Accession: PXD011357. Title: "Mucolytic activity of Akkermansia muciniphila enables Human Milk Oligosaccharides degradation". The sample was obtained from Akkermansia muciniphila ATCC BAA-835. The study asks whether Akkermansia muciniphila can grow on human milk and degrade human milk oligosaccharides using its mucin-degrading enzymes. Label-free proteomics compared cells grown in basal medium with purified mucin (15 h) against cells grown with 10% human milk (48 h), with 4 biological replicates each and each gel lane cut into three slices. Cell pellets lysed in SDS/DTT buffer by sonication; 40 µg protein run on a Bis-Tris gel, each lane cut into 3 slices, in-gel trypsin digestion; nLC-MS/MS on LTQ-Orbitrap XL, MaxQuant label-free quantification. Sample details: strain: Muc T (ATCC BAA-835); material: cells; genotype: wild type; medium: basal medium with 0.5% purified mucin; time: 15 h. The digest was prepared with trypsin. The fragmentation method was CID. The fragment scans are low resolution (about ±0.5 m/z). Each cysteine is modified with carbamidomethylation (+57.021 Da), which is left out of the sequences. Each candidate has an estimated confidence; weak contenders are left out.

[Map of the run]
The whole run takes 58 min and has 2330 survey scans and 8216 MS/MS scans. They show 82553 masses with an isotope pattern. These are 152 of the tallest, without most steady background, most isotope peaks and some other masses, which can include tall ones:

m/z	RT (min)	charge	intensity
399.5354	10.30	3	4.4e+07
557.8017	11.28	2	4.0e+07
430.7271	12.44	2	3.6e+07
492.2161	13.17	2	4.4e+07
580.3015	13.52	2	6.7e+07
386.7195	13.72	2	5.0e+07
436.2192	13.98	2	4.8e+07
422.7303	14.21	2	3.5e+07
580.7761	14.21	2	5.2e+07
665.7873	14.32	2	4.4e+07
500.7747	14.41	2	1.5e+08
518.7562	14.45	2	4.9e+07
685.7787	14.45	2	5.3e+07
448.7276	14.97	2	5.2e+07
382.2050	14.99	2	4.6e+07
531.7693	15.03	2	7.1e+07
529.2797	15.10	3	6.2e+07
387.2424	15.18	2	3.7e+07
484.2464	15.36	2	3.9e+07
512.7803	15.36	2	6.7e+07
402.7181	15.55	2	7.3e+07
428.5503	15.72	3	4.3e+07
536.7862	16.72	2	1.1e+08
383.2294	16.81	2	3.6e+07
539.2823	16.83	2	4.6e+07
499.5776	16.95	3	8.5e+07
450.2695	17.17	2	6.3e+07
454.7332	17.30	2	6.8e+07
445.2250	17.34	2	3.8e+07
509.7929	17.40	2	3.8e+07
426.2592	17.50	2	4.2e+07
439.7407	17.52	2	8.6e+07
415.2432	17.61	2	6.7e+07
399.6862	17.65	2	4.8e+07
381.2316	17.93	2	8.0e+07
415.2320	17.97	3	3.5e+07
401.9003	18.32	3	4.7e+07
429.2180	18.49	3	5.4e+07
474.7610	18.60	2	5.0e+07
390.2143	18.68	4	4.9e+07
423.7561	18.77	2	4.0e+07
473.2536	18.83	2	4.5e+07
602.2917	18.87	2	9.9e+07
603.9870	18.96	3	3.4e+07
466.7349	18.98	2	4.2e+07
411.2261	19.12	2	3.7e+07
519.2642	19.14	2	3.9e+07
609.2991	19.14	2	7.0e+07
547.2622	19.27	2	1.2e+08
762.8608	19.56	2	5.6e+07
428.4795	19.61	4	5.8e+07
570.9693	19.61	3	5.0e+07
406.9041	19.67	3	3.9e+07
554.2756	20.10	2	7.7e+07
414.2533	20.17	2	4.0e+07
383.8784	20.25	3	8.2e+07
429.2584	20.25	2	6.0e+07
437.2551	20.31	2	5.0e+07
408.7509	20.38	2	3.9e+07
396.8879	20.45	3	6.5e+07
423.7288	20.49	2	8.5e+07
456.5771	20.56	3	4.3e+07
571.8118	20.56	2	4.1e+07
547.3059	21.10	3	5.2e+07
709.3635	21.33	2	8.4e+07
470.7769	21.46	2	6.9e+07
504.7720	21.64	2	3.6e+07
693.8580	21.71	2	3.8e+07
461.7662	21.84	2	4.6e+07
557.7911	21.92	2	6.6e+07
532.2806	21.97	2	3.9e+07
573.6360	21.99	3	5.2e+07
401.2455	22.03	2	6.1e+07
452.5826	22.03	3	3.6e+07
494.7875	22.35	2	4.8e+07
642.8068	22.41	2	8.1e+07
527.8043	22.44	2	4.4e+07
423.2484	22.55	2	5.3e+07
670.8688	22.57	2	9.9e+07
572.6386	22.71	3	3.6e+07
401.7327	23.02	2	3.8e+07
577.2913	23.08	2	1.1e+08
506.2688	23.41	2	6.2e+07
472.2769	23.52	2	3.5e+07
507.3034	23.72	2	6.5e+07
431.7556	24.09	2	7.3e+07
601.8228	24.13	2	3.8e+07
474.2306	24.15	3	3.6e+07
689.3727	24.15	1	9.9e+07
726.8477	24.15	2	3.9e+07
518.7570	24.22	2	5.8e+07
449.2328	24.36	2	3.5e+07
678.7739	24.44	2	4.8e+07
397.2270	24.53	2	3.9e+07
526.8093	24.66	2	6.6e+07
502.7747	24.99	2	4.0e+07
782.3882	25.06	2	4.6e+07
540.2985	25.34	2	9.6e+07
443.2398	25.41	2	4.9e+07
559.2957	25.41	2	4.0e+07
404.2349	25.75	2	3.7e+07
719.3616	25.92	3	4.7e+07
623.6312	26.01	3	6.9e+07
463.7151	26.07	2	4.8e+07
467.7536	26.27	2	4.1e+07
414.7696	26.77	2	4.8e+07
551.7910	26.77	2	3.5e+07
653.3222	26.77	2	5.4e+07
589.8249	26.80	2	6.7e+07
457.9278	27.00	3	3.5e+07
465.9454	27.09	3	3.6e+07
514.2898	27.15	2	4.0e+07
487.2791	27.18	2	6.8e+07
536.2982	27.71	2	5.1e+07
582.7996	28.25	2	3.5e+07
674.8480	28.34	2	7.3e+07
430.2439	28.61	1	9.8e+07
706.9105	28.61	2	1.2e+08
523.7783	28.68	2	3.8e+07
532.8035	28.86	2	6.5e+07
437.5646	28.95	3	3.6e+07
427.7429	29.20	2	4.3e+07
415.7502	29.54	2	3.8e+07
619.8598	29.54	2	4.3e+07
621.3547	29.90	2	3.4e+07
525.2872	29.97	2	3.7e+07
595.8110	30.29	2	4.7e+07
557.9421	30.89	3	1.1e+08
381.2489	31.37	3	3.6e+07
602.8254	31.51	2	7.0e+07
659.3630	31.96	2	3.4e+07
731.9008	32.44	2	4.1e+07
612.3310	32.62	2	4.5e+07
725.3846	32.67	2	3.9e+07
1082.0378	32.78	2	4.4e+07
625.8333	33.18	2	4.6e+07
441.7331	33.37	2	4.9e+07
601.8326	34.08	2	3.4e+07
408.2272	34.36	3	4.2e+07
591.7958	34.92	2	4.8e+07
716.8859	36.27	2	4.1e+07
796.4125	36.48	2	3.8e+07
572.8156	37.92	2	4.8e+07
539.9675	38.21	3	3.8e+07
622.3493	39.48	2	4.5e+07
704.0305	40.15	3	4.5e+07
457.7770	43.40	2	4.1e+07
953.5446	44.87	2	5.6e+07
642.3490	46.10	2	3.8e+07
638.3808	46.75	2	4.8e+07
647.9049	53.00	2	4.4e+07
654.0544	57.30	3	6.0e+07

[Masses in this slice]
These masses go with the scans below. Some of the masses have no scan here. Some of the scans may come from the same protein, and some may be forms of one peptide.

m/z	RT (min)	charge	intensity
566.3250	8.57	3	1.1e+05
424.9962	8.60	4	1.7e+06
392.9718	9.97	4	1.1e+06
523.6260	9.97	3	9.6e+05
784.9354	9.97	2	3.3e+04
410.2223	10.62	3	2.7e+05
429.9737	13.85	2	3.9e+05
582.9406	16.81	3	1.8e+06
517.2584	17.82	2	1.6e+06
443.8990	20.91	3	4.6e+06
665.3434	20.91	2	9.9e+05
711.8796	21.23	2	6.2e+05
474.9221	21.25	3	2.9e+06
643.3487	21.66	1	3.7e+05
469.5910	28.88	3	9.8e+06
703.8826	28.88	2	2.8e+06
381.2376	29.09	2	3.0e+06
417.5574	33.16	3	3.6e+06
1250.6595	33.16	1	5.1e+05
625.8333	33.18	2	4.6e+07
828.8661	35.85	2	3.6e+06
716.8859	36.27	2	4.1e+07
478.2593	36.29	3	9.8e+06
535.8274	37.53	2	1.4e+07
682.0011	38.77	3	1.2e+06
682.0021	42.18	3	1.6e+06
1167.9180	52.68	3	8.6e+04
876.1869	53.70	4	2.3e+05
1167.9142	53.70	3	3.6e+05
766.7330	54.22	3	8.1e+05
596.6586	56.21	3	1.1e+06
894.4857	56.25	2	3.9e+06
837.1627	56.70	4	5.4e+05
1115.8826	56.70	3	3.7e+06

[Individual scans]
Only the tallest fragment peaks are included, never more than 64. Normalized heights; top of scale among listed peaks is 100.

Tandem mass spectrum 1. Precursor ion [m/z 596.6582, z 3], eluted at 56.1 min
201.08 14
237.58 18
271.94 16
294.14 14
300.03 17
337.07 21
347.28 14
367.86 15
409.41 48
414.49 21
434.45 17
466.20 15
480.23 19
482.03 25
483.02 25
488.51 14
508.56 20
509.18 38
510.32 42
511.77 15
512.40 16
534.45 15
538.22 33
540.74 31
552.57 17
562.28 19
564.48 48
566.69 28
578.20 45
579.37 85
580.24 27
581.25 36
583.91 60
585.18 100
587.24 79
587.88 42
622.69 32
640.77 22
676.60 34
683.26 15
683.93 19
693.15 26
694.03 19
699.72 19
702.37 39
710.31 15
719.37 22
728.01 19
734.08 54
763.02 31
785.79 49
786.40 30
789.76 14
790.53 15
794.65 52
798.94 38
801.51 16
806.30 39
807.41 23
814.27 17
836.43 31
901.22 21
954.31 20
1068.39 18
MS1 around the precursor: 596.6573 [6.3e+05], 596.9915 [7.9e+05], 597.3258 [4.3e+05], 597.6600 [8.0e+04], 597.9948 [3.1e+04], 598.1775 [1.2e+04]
Annotation: 201.08: b2, 347.28: b7^2, 466.20: b5-17, 534.45: b10^2, 562.28: b6-18, 583.91: b11^2, 640.77: b12^2, 702.37: y11^2, 734.08: b13^2, 794.65: y13^2, 806.30: b8
Interpretation: TVANPPLIFNVNWFR
Chance of being right: 0.99
Source protein: Phosphoenolpyruvate carboxykinase [GTP] (pckG, B2URF0)

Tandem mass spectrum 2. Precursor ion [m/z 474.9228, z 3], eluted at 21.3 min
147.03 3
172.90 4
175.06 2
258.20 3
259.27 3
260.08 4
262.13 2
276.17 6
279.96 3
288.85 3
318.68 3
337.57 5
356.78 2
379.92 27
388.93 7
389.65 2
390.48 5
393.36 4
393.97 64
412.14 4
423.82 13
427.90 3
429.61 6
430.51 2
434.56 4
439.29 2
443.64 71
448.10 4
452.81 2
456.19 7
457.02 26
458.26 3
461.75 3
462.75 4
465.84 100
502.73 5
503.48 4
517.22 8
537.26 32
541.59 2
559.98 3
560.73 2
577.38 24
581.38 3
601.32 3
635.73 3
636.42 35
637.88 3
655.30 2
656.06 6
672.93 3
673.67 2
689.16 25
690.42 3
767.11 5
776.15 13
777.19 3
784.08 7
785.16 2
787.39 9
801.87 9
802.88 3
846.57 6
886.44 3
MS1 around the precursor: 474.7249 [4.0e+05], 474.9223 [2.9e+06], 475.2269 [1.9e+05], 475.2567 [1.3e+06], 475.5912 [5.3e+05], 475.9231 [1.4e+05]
Annotation: 262.13: y2, 393.97: b7^2, 423.82: y7^2, 443.64: b8^2, 537.26: y4, 577.38: b5, 581.38: b10^2, 636.42: y5, 787.39: b7, 846.57: y7, 886.44: b8
Interpretation: RATTM[+15.9949]PLVFQSR
Chance of being right: 0.99
Source protein: Phosphoenolpyruvate carboxykinase [GTP] (pckG, B2URF0)

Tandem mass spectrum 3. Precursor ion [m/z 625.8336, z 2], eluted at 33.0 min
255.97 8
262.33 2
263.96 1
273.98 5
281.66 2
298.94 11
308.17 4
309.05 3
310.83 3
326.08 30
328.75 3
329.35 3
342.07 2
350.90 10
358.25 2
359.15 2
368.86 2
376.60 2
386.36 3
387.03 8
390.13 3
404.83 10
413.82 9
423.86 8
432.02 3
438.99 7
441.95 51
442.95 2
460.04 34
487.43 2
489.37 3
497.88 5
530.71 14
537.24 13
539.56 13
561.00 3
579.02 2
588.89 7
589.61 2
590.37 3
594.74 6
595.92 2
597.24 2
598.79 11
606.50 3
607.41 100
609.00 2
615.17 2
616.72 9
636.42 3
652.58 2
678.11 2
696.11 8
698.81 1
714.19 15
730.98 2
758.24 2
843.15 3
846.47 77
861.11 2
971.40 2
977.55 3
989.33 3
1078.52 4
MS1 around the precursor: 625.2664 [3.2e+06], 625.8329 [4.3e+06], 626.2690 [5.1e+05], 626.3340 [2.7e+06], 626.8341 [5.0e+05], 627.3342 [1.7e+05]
Relative to scan 2, the neutral mass is about 172.09 Da lighter. The peaks in common include scan 2's y4, y7 and y7^2. Moved by the same mass: that scan's b5 to 404.83 (b4 here), b7 to 615.17 (b6 here), b8 to 714.19 (b7 here).
Annotation: 255.97: b3-18, 273.98: b3, 387.03: b4-18, 390.13: y3, 404.83: b4, 423.86: y7^2, 489.37: y8^2, 530.71: y9-18^2, 537.24: y4, 539.56: y9^2, 590.37: y10^2, 615.17: b6, 616.72: p-18^2, 696.11: b7-18, 714.19: b7, 846.47: y7, 971.40: b9-18, 977.55: y8, 989.33: b9, 1078.52: y9
Interpretation: ATTMPLVFQSR
Chance of being right: 0.99
Source protein: Phosphoenolpyruvate carboxykinase [GTP] (pckG, B2URF0)

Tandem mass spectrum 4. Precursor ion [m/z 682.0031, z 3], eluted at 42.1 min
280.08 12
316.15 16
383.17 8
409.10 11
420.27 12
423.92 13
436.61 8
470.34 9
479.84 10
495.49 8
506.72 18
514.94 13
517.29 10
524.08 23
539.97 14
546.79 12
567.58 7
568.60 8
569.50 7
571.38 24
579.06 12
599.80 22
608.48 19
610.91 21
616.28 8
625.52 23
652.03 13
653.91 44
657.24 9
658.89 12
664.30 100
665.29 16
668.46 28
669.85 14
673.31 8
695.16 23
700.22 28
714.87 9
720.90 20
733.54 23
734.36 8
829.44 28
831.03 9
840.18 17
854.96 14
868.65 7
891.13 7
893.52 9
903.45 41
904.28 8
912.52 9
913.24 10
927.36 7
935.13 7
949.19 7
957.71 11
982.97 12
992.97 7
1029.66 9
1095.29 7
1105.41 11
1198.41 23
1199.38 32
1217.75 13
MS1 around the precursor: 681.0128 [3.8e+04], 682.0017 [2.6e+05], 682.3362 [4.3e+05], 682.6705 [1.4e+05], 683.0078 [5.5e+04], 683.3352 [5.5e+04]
Annotation: 420.27: y4, 423.92: y8^2, 514.94: b8^2, 517.29: y5, 571.38: b9^2, 599.80: b10^2, 720.90: b12^2, 733.54: y7, 734.36: y7+i, 829.44: y8-17, 903.45: y9, 904.28: y9+i, 1198.41: b10
Interpretation: WMAEHM[+15.9949]LLLGIESPDGTK
Chance of being right: 0.70
Could also be: WM[+15.9949]AEHMLLLGIESPDGTK, probability 0.30
Source protein: Phosphoenolpyruvate carboxykinase [GTP] (pckG, B2URF0)

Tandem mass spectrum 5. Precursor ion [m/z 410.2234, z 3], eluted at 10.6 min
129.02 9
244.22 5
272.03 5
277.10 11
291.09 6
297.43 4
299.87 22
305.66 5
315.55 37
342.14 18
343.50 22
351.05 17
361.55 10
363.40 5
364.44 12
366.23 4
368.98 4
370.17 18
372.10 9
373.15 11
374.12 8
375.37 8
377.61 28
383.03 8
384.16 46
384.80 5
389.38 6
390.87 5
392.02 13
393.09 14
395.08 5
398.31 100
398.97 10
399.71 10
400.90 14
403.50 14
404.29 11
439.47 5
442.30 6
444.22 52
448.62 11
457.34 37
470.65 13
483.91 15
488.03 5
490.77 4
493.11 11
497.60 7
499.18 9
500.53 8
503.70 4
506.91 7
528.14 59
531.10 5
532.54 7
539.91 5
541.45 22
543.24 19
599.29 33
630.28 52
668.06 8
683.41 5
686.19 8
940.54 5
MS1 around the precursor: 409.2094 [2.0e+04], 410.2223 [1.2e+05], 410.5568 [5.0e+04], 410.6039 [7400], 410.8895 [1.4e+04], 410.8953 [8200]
Annotation: 129.02: y1-18, 244.22: y2, 291.09: b7-18^2, 315.55: y6^2, 342.14: b4, 343.50: b8^2, 351.05: y7^2, 384.16: b9-18^2, 393.09: b9^2, 444.22: y4, 457.34: b5, 493.11: b11^2, 528.14: b6, 543.24: y5, 599.29: b7, 630.28: y6, 686.19: b8
Interpretation: KAAADAASVEAPK
Chance of being right: 0.99
Source protein: Uncharacterized protein (Amuc_1129, B2UR70)

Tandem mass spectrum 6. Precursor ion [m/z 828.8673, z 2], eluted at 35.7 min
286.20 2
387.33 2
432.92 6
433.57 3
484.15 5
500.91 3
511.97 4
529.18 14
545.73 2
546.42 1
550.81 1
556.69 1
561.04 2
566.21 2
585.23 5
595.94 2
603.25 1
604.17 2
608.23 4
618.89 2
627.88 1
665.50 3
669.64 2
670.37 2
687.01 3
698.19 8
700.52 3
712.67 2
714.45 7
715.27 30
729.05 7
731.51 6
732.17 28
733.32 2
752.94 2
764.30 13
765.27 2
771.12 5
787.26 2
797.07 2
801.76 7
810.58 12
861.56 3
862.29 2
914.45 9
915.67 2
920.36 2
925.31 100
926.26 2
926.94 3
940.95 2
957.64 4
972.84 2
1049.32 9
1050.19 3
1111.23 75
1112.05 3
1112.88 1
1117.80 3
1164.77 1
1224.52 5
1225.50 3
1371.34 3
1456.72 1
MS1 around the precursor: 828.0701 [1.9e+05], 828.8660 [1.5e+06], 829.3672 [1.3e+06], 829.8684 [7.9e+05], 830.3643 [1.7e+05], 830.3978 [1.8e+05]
Annotation: 432.92: b4, 529.18: b5-17, 608.23: y5, 715.27: b6-17, 732.17: b6, 733.32: b6+i, 771.12: y6, 925.31: y8, 926.26: y8+i, 1049.32: b9, 1050.19: b9+i, 1111.23: y9, 1112.05: y9+i, 1224.52: y10, 1225.50: y10+i, 1371.34: y11
Interpretation: NGNFIWPGYGDNM[+15.9949]R
Chance of being right: 0.99
Source protein: Phosphoenolpyruvate carboxykinase [GTP] (pckG, B2URF0)

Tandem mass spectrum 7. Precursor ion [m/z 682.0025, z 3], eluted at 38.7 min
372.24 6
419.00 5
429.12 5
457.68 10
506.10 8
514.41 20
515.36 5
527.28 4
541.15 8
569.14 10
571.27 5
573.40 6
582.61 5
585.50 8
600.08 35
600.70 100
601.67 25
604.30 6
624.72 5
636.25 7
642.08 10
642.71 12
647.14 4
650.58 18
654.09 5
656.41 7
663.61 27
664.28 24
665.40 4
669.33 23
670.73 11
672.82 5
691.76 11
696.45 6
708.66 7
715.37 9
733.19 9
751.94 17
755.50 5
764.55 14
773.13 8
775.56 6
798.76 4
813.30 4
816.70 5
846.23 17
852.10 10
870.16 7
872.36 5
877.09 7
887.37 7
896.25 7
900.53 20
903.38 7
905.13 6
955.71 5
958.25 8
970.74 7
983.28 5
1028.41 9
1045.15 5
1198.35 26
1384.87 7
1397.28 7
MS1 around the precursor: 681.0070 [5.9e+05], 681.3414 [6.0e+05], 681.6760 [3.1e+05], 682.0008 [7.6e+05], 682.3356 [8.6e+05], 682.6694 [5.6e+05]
Annotation: 506.10: a4, 514.41: b8^2, 600.08: b10^2, 604.30: y6, 656.41: b11^2, 733.19: y7, 764.55: b13^2, 846.23: y8, 903.38: y9, 1028.41: b8, 1198.35: b10
Interpretation: WM[+15.9949]AEHMLLLGIESPDGTK
Chance of being right: 0.60
Could also be: WMAEHM[+15.9949]LLLGIESPDGTK, probability 0.35
Source protein: Phosphoenolpyruvate carboxykinase [GTP] (pckG, B2URF0)

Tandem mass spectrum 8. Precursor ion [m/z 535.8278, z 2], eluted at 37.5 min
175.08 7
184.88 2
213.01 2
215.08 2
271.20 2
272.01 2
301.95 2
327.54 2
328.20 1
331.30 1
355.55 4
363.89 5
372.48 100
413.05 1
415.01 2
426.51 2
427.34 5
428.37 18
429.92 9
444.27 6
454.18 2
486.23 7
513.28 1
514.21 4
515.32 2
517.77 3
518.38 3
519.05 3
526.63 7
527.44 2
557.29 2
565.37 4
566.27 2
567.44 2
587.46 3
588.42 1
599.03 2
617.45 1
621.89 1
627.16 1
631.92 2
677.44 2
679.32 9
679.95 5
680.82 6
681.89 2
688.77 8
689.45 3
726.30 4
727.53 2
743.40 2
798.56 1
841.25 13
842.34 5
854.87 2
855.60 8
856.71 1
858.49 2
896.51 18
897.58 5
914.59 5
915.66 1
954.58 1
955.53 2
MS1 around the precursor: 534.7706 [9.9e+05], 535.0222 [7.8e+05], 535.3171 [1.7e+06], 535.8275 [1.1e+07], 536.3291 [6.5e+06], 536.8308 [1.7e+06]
Annotation: 175.08: y1, 372.48: y5^2, 427.34: y3-17, 429.92: y6^2, 444.27: y3, 514.21: b4, 557.29: y4, 841.25: y6-17, 842.34: y6-17+i, 896.51: b7, 897.58: b7+i
Interpretation: VLDWILRR
Chance of being right: 0.99
Source protein: Phosphoenolpyruvate carboxykinase [GTP] (pckG, B2URF0)

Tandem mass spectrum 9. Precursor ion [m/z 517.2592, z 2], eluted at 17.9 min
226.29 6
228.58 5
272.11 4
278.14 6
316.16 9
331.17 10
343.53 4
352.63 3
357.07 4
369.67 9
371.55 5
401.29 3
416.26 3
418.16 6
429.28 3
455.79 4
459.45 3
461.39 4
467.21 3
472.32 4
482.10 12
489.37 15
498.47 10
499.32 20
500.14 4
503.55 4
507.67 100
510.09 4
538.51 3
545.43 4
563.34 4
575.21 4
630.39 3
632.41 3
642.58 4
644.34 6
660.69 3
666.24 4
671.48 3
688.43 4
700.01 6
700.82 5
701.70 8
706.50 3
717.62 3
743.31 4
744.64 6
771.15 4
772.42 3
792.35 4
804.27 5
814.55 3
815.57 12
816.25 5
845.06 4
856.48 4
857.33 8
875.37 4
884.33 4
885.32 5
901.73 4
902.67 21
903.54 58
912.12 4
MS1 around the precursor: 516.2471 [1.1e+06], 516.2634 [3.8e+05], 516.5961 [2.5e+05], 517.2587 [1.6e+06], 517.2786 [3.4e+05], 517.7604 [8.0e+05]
Annotation: none
Interpretation: none found

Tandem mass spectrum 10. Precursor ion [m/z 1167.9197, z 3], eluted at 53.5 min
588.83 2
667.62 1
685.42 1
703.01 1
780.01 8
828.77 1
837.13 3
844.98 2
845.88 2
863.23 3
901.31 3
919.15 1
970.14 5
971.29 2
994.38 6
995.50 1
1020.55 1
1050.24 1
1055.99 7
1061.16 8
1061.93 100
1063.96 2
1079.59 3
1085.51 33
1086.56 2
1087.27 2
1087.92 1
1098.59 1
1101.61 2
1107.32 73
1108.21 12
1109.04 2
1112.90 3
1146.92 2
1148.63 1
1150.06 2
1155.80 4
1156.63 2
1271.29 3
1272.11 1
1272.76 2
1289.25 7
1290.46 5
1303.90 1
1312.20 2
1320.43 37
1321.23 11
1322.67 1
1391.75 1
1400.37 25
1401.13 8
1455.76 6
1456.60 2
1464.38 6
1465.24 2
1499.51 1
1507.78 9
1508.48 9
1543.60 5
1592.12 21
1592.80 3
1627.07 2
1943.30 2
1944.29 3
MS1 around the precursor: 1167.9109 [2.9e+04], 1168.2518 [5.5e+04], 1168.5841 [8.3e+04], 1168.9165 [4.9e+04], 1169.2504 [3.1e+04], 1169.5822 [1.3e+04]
Annotation: 588.83: y11^2, 780.01: y15^2, 837.13: y16^2, 863.23: b8, 901.31: y17^2, 994.38: y18^2, 1061.16: b10, 1061.93: y29^3, 1085.51: b19^2, 1107.32: y20^2, 1289.25: b12, 1320.43: y24^2, 1400.37: y25^2, 1464.38: y26^2, 1507.78: y27^2, 1543.60: y28^2, 1592.12: y29^2
Interpretation: FTAPASQCPTIDPEWQNPEGVSLSAILFGGRR
Chance of being right: 0.90
Source protein: Phosphoenolpyruvate carboxykinase [GTP] (pckG, B2URF0)

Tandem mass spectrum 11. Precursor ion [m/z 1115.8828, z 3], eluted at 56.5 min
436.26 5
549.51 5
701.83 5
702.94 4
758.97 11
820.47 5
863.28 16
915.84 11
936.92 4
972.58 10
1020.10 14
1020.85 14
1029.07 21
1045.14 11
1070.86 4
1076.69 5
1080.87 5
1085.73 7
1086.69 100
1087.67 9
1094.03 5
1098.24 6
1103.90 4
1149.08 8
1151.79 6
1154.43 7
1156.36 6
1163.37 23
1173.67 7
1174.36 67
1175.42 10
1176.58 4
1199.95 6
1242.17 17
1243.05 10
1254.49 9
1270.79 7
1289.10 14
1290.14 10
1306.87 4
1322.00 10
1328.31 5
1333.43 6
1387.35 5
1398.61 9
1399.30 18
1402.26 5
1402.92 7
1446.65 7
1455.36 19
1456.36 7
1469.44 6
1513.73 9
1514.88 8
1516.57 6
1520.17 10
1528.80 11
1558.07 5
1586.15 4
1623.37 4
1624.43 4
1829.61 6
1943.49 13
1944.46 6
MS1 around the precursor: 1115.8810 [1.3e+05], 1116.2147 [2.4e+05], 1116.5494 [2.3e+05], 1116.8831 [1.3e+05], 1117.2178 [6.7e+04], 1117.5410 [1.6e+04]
Compared with scan 10, the neutral mass is about 156.11 Da lighter. Shared peaks include that scan's b8 and b12. Moved by the same mass, divided by the ion's charge: that scan's y15^2 to 701.83 (y14^2 here), y16^2 to 758.97 (y15^2 here), y18^2 to 915.84 (y17^2 here), y20^2 to 1029.07 (y19^2 here), y24^2 to 1242.17 (y23^2 here).
Annotation: 701.83: y14^2, 758.97: y15^2, 863.28: b8, 915.84: y17^2, 972.58: b17^2, 1020.85: b18^2, 1029.07: y19^2, 1086.69: y20^2, 1154.43: b21-18^2, 1156.36: b11-18, 1163.37: b21^2, 1174.36: b11, 1175.42: b11+i, 1242.17: y23^2, 1254.49: b23-18^2, 1289.10: b12, 1290.14: b12+i, 1306.87: b24^2, 1322.00: y24^2, 1333.43: b25-18^2, 1399.30: b26^2, 1446.65: b27-18^2, 1455.36: b27^2, 1513.73: y28^2, 1516.57: y15, 1520.17: b28-18^2, 1528.80: b28^2, 1586.15: b30^2, 1829.61: b16, 1943.49: b17, 1944.46: b17+i
Interpretation: FTAPASQCPTIDPEWQNPEGVSLSAILFGGR
Chance of being right: 0.90
Source protein: Phosphoenolpyruvate carboxykinase [GTP] (pckG, B2URF0)

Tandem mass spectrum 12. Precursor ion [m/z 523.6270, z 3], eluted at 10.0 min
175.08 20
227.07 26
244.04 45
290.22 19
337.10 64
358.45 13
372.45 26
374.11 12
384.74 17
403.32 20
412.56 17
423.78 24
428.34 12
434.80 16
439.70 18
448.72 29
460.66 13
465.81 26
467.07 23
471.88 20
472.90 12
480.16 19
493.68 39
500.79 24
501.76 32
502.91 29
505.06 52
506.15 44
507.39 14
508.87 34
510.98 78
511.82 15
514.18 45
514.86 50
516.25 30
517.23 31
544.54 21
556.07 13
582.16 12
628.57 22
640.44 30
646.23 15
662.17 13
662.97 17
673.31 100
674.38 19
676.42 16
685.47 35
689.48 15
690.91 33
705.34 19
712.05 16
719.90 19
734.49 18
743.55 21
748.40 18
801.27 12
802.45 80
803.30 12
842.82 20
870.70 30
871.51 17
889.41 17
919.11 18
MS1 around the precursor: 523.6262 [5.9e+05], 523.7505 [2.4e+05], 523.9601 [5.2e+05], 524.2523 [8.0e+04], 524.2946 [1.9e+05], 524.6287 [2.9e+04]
Annotation: 384.74: b7^2, 448.72: b9^2, 516.25: y11^2, 673.31: y7, 674.38: y7+i, 676.42: b14^2 or y14-18^2, 685.47: y14^2, 712.05: b15^2, 801.27: y9
Interpretation: AKKPLETGAPEASAAK
Chance of being right: 0.99
Source protein: Uncharacterized protein (Amuc_1129, B2UR70)

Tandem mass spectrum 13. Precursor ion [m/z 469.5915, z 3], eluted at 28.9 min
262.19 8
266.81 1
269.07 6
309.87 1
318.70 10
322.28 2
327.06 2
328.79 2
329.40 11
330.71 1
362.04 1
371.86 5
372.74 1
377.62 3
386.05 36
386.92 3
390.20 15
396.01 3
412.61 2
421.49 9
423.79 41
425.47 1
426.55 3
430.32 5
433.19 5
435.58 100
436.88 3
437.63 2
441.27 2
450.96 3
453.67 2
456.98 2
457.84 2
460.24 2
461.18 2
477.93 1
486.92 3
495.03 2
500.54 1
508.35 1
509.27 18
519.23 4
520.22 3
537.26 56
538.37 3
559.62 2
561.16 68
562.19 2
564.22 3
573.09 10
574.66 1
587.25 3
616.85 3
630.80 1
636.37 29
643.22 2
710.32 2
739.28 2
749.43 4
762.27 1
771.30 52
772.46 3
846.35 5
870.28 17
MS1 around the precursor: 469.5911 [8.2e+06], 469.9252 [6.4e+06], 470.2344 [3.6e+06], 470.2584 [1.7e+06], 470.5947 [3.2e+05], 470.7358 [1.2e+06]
Relative to scan 2, this peptide measures about 15.99 Da lighter. Shared peaks include that scan's y2, y4, y5, y7 and y7^2. Moved by the same mass, divided by the ion's charge: that scan's b5 to 561.16, b7 to 771.30, b7^2 to 386.05, b8 to 870.28, b8^2 to 435.58.
Annotation: 262.19: y2, 318.70: y5^2, 329.40: b3 or b6^2, 386.05: b7^2, 390.20: y3, 423.79: y7^2, 430.32: b4, 435.58: b8^2, 509.27: b9^2, 519.23: y4-18, 537.26: y4, 538.37: y4+i, 561.16: b5, 562.19: b5+i, 573.09: b10^2, 636.37: y5, 749.43: y6, 771.30: b7, 772.46: b7+i, 846.35: y7, 870.28: b8
Interpretation: RATTMPLVFQSR
Chance of being right: 0.99
Source protein: Phosphoenolpyruvate carboxykinase [GTP] (pckG, B2URF0)

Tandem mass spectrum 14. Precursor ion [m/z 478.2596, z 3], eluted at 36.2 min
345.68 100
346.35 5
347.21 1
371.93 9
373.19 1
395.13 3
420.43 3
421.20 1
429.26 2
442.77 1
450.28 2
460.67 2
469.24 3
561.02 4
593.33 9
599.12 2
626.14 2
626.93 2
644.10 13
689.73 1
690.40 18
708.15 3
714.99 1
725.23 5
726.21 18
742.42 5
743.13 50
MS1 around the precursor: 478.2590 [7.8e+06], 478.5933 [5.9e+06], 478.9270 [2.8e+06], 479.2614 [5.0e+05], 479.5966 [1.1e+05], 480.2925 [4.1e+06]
Annotation: 345.68: y6^2, 371.93: b7^2, 395.13: y7^2, 469.24: b9^2, 593.33: y5, 644.10: b6, 690.40: y6, 725.23: b7-18, 726.21: b7-17, 743.13: b7
Interpretation: TNLAMLVPPASYR
Chance of being right: 0.90
Source protein: Phosphoenolpyruvate carboxykinase [GTP] (pckG, B2URF0)

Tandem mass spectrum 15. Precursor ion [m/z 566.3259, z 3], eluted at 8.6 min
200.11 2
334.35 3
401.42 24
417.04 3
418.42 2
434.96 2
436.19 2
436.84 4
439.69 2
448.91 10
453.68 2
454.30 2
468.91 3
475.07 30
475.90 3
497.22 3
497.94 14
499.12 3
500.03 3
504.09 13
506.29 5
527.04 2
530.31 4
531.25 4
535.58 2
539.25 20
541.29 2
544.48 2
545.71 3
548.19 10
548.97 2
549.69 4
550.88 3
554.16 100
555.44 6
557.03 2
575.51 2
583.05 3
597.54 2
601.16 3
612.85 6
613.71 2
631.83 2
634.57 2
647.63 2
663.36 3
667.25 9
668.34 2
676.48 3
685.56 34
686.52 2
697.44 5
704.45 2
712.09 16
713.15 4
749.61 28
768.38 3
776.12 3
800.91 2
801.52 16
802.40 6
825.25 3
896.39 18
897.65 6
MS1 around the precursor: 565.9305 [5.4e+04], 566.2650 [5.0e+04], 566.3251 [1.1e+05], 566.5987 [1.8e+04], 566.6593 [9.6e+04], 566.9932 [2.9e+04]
Relative to scan 12, the neutral mass is about 128.10 Da heavier. Shared peaks include scan 12's b9^2 and b15^2. Shifted by that mass, divided by the ion's charge: scan 12's y7 to 801.52 (y8 here), y14^2 to 749.61 (y15^2 here).
Annotation: 401.42: y8^2, 417.04: y4, 436.84: y9^2, 448.91: b9^2, 475.07: b15^3, 497.22: b10^2, 504.09: y5, 667.25: b6, 668.34: b6+i, 685.56: y14^2, 712.09: b15^2, 749.61: y15^2, 768.38: b7, 801.52: y8, 802.40: y8+i, 825.25: b8, 896.39: b9
Interpretation: AKKPLETGAPEASAAKK
Chance of being right: 0.99
Source protein: Uncharacterized protein (Amuc_1129, B2UR70)

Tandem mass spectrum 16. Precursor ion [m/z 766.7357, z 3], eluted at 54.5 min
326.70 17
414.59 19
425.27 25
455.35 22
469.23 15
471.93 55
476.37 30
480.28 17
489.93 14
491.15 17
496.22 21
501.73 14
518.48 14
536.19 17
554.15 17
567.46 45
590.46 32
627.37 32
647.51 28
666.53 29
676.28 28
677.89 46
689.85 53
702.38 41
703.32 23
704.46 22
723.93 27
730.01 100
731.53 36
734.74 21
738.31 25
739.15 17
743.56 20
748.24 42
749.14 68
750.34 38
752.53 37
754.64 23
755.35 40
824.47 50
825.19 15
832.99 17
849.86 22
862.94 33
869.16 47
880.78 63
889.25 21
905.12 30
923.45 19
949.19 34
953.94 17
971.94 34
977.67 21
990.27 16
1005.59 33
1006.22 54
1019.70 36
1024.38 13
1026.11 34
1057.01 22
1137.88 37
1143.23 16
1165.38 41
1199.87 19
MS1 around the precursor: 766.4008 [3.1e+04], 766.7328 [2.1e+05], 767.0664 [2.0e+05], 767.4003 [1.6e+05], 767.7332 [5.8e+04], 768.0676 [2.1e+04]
Annotation: 425.27: b9^2, 455.35: b5, 469.23: b10^2, 518.48: b11^2, 647.51: b13^2, 752.53: b8, 953.94: b18-18^2, 1005.59: y8
Interpretation: LAGRGTPVPSVEENLEQM[+15.9949]ARK
Chance of being right: 0.40
Could also be: something unlisted, probability 0.60
Source protein: Sirohydrochlorin cobaltochelatase CbiKP (cbiKp, A0A6N2RVZ0), if the peptide is right

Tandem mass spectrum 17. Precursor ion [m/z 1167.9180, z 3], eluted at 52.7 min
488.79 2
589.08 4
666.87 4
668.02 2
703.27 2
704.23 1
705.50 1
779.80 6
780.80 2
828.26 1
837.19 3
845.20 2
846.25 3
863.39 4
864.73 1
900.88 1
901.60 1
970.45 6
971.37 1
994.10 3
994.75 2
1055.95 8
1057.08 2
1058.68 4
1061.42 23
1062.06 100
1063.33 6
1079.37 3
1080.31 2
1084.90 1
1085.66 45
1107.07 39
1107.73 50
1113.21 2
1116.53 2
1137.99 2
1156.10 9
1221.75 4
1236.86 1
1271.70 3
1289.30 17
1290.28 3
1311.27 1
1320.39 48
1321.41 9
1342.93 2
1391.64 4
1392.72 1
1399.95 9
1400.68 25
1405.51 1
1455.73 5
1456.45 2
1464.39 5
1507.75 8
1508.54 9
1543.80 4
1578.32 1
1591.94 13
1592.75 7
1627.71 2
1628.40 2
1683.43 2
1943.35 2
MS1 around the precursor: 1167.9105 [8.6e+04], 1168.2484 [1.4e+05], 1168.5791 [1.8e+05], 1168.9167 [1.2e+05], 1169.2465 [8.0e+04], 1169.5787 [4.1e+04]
The same precursor as scan 10. The peaks in common include that scan's y16^2, y18^2, y20^2, y24^2, y25^2, y26^2, y27^2 and y29^2.
Annotation: 589.08: y11^2, 666.87: y13^2, 703.27: b7, 704.23: b7+i, 779.80: y15^2, 837.19: y16^2, 846.25: b8-17, 863.39: b8, 994.10: y18^2, 1058.68: y19^2, 1061.42: b10, 1085.66: b19^2, 1107.07: y20^2, 1289.30: b12, 1290.28: b12+i, 1320.39: y24^2, 1400.68: y25^2, 1464.39: y26^2, 1507.75: y27^2, 1591.94: y29^2
Interpretation: FTAPASQCPTIDPEWQNPEGVSLSAILFGGRR
Chance of being right: 0.99
Source protein: Phosphoenolpyruvate carboxykinase [GTP] (pckG, B2URF0)

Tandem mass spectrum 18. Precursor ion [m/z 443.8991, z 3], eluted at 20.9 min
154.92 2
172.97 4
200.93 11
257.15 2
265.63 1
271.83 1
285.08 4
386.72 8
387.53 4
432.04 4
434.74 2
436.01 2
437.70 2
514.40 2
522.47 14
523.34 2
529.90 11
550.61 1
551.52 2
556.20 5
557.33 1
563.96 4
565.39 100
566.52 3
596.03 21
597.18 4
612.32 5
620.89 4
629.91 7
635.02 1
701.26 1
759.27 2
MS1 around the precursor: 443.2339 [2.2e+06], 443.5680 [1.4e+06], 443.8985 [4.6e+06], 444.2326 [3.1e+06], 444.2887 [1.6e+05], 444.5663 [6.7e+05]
Annotation: 200.93: b2, 529.90: y10^2, 565.39: y11^2, 620.89: y12-18^2, 629.91: y12^2
Interpretation: AEAYGHGLEGVVK
Chance of being right: 0.99
Source protein: Alanine racemase (Amuc_1850, B2UN53)

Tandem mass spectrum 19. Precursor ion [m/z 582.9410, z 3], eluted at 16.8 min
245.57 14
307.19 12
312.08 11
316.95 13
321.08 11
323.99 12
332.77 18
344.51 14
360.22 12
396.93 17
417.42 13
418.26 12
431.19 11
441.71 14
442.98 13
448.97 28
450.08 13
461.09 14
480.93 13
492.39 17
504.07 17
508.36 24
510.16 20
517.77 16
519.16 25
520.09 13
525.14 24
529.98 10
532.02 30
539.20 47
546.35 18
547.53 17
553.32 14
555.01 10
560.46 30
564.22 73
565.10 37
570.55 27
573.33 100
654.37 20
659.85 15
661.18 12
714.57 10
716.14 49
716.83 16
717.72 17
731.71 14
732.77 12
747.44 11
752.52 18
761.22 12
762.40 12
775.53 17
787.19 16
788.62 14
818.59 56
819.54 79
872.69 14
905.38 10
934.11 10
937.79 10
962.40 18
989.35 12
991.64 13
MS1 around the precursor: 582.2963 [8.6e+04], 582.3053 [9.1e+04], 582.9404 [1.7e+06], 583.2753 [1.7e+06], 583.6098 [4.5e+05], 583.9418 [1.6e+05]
Annotation: 442.98: b9^2, 480.93: y9^2, 508.36: b10^2, 564.22: y16^3, 787.19: b8, 788.62: y14^2
Interpretation: GGGSEDRQPMQDAASLK
Chance of being right: 0.90
Source protein: Uncharacterized protein (Amuc_1129, B2UR70)

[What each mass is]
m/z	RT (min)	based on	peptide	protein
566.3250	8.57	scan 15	AKKPLETGAPEASAAKK	Uncharacterized protein (B2UR70)
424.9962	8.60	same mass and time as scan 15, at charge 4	AKKPLETGAPEASAAKK	Uncharacterized protein (B2UR70)
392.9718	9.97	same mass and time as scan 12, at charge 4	AKKPLETGAPEASAAK	Uncharacterized protein (B2UR70)
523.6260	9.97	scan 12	AKKPLETGAPEASAAK	Uncharacterized protein (B2UR70)
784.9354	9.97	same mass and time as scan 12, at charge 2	AKKPLETGAPEASAAK	Uncharacterized protein (B2UR70)
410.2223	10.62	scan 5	KAAADAASVEAPK	Uncharacterized protein (B2UR70)
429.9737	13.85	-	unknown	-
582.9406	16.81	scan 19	GGGSEDRQPMQDAASLK	Uncharacterized protein (B2UR70)
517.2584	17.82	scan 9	unknown	-
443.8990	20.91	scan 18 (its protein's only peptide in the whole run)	AEAYGHGLEGVVK	Alanine racemase (B2UN53) (rests on one peptide)
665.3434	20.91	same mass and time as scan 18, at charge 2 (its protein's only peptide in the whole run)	AEAYGHGLEGVVK	Alanine racemase (B2UN53) (rests on one peptide)
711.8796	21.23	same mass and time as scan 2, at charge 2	RATTM[+15.9949]PLVFQSR	pckG
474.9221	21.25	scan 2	RATTM[+15.9949]PLVFQSR	pckG
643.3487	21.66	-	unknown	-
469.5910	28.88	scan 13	RATTMPLVFQSR	pckG
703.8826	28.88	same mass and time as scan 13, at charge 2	RATTMPLVFQSR	pckG
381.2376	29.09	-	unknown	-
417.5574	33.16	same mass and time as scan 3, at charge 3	ATTMPLVFQSR	pckG
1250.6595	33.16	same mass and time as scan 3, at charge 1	ATTMPLVFQSR	pckG
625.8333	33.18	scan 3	ATTMPLVFQSR	pckG
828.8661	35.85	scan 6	NGNFIWPGYGDNM[+15.9949]R	pckG
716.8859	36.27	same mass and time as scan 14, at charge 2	TNLAMLVPPASYR	pckG
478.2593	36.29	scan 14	TNLAMLVPPASYR	pckG
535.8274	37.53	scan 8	VLDWILRR	pckG
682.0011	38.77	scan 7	WM[+15.9949]AEHMLLLGIESPDGTK (site uncertain)	pckG
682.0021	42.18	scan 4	WMAEHM[+15.9949]LLLGIESPDGTK (site uncertain)	pckG
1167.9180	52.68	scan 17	FTAPASQCPTIDPEWQNPEGVSLSAILFGGRR	pckG
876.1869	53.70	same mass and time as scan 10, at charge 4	FTAPASQCPTIDPEWQNPEGVSLSAILFGGRR	pckG
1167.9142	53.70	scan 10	FTAPASQCPTIDPEWQNPEGVSLSAILFGGRR	pckG
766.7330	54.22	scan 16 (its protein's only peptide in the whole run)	LAGRGTPVPSVEENLEQM[+15.9949]ARK (only a guess)	cbiKp, if the peptide is right (rests on one peptide)
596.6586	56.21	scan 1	TVANPPLIFNVNWFR	pckG
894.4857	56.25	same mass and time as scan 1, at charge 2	TVANPPLIFNVNWFR	pckG
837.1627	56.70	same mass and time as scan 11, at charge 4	FTAPASQCPTIDPEWQNPEGVSLSAILFGGR	pckG
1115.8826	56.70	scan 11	FTAPASQCPTIDPEWQNPEGVSLSAILFGGR	pckG

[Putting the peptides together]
- Scans 1, 2, 3, 4, 6, 7, 8, 10, 11, 13, 14 and 17: 9 peptides of Phosphoenolpyruvate carboxykinase [GTP] (pckG, B2URF0). These scans cover residues 246-263, 277-289, 394-436, 491-505 and 509-530 of its 608 residues.
- Scans 5, 12, 15 and 19: 4 peptides of Uncharacterized protein (Amuc_1129, B2UR70). These scans cover residues 2-18, 42-54 and 174-190 of its 273 residues.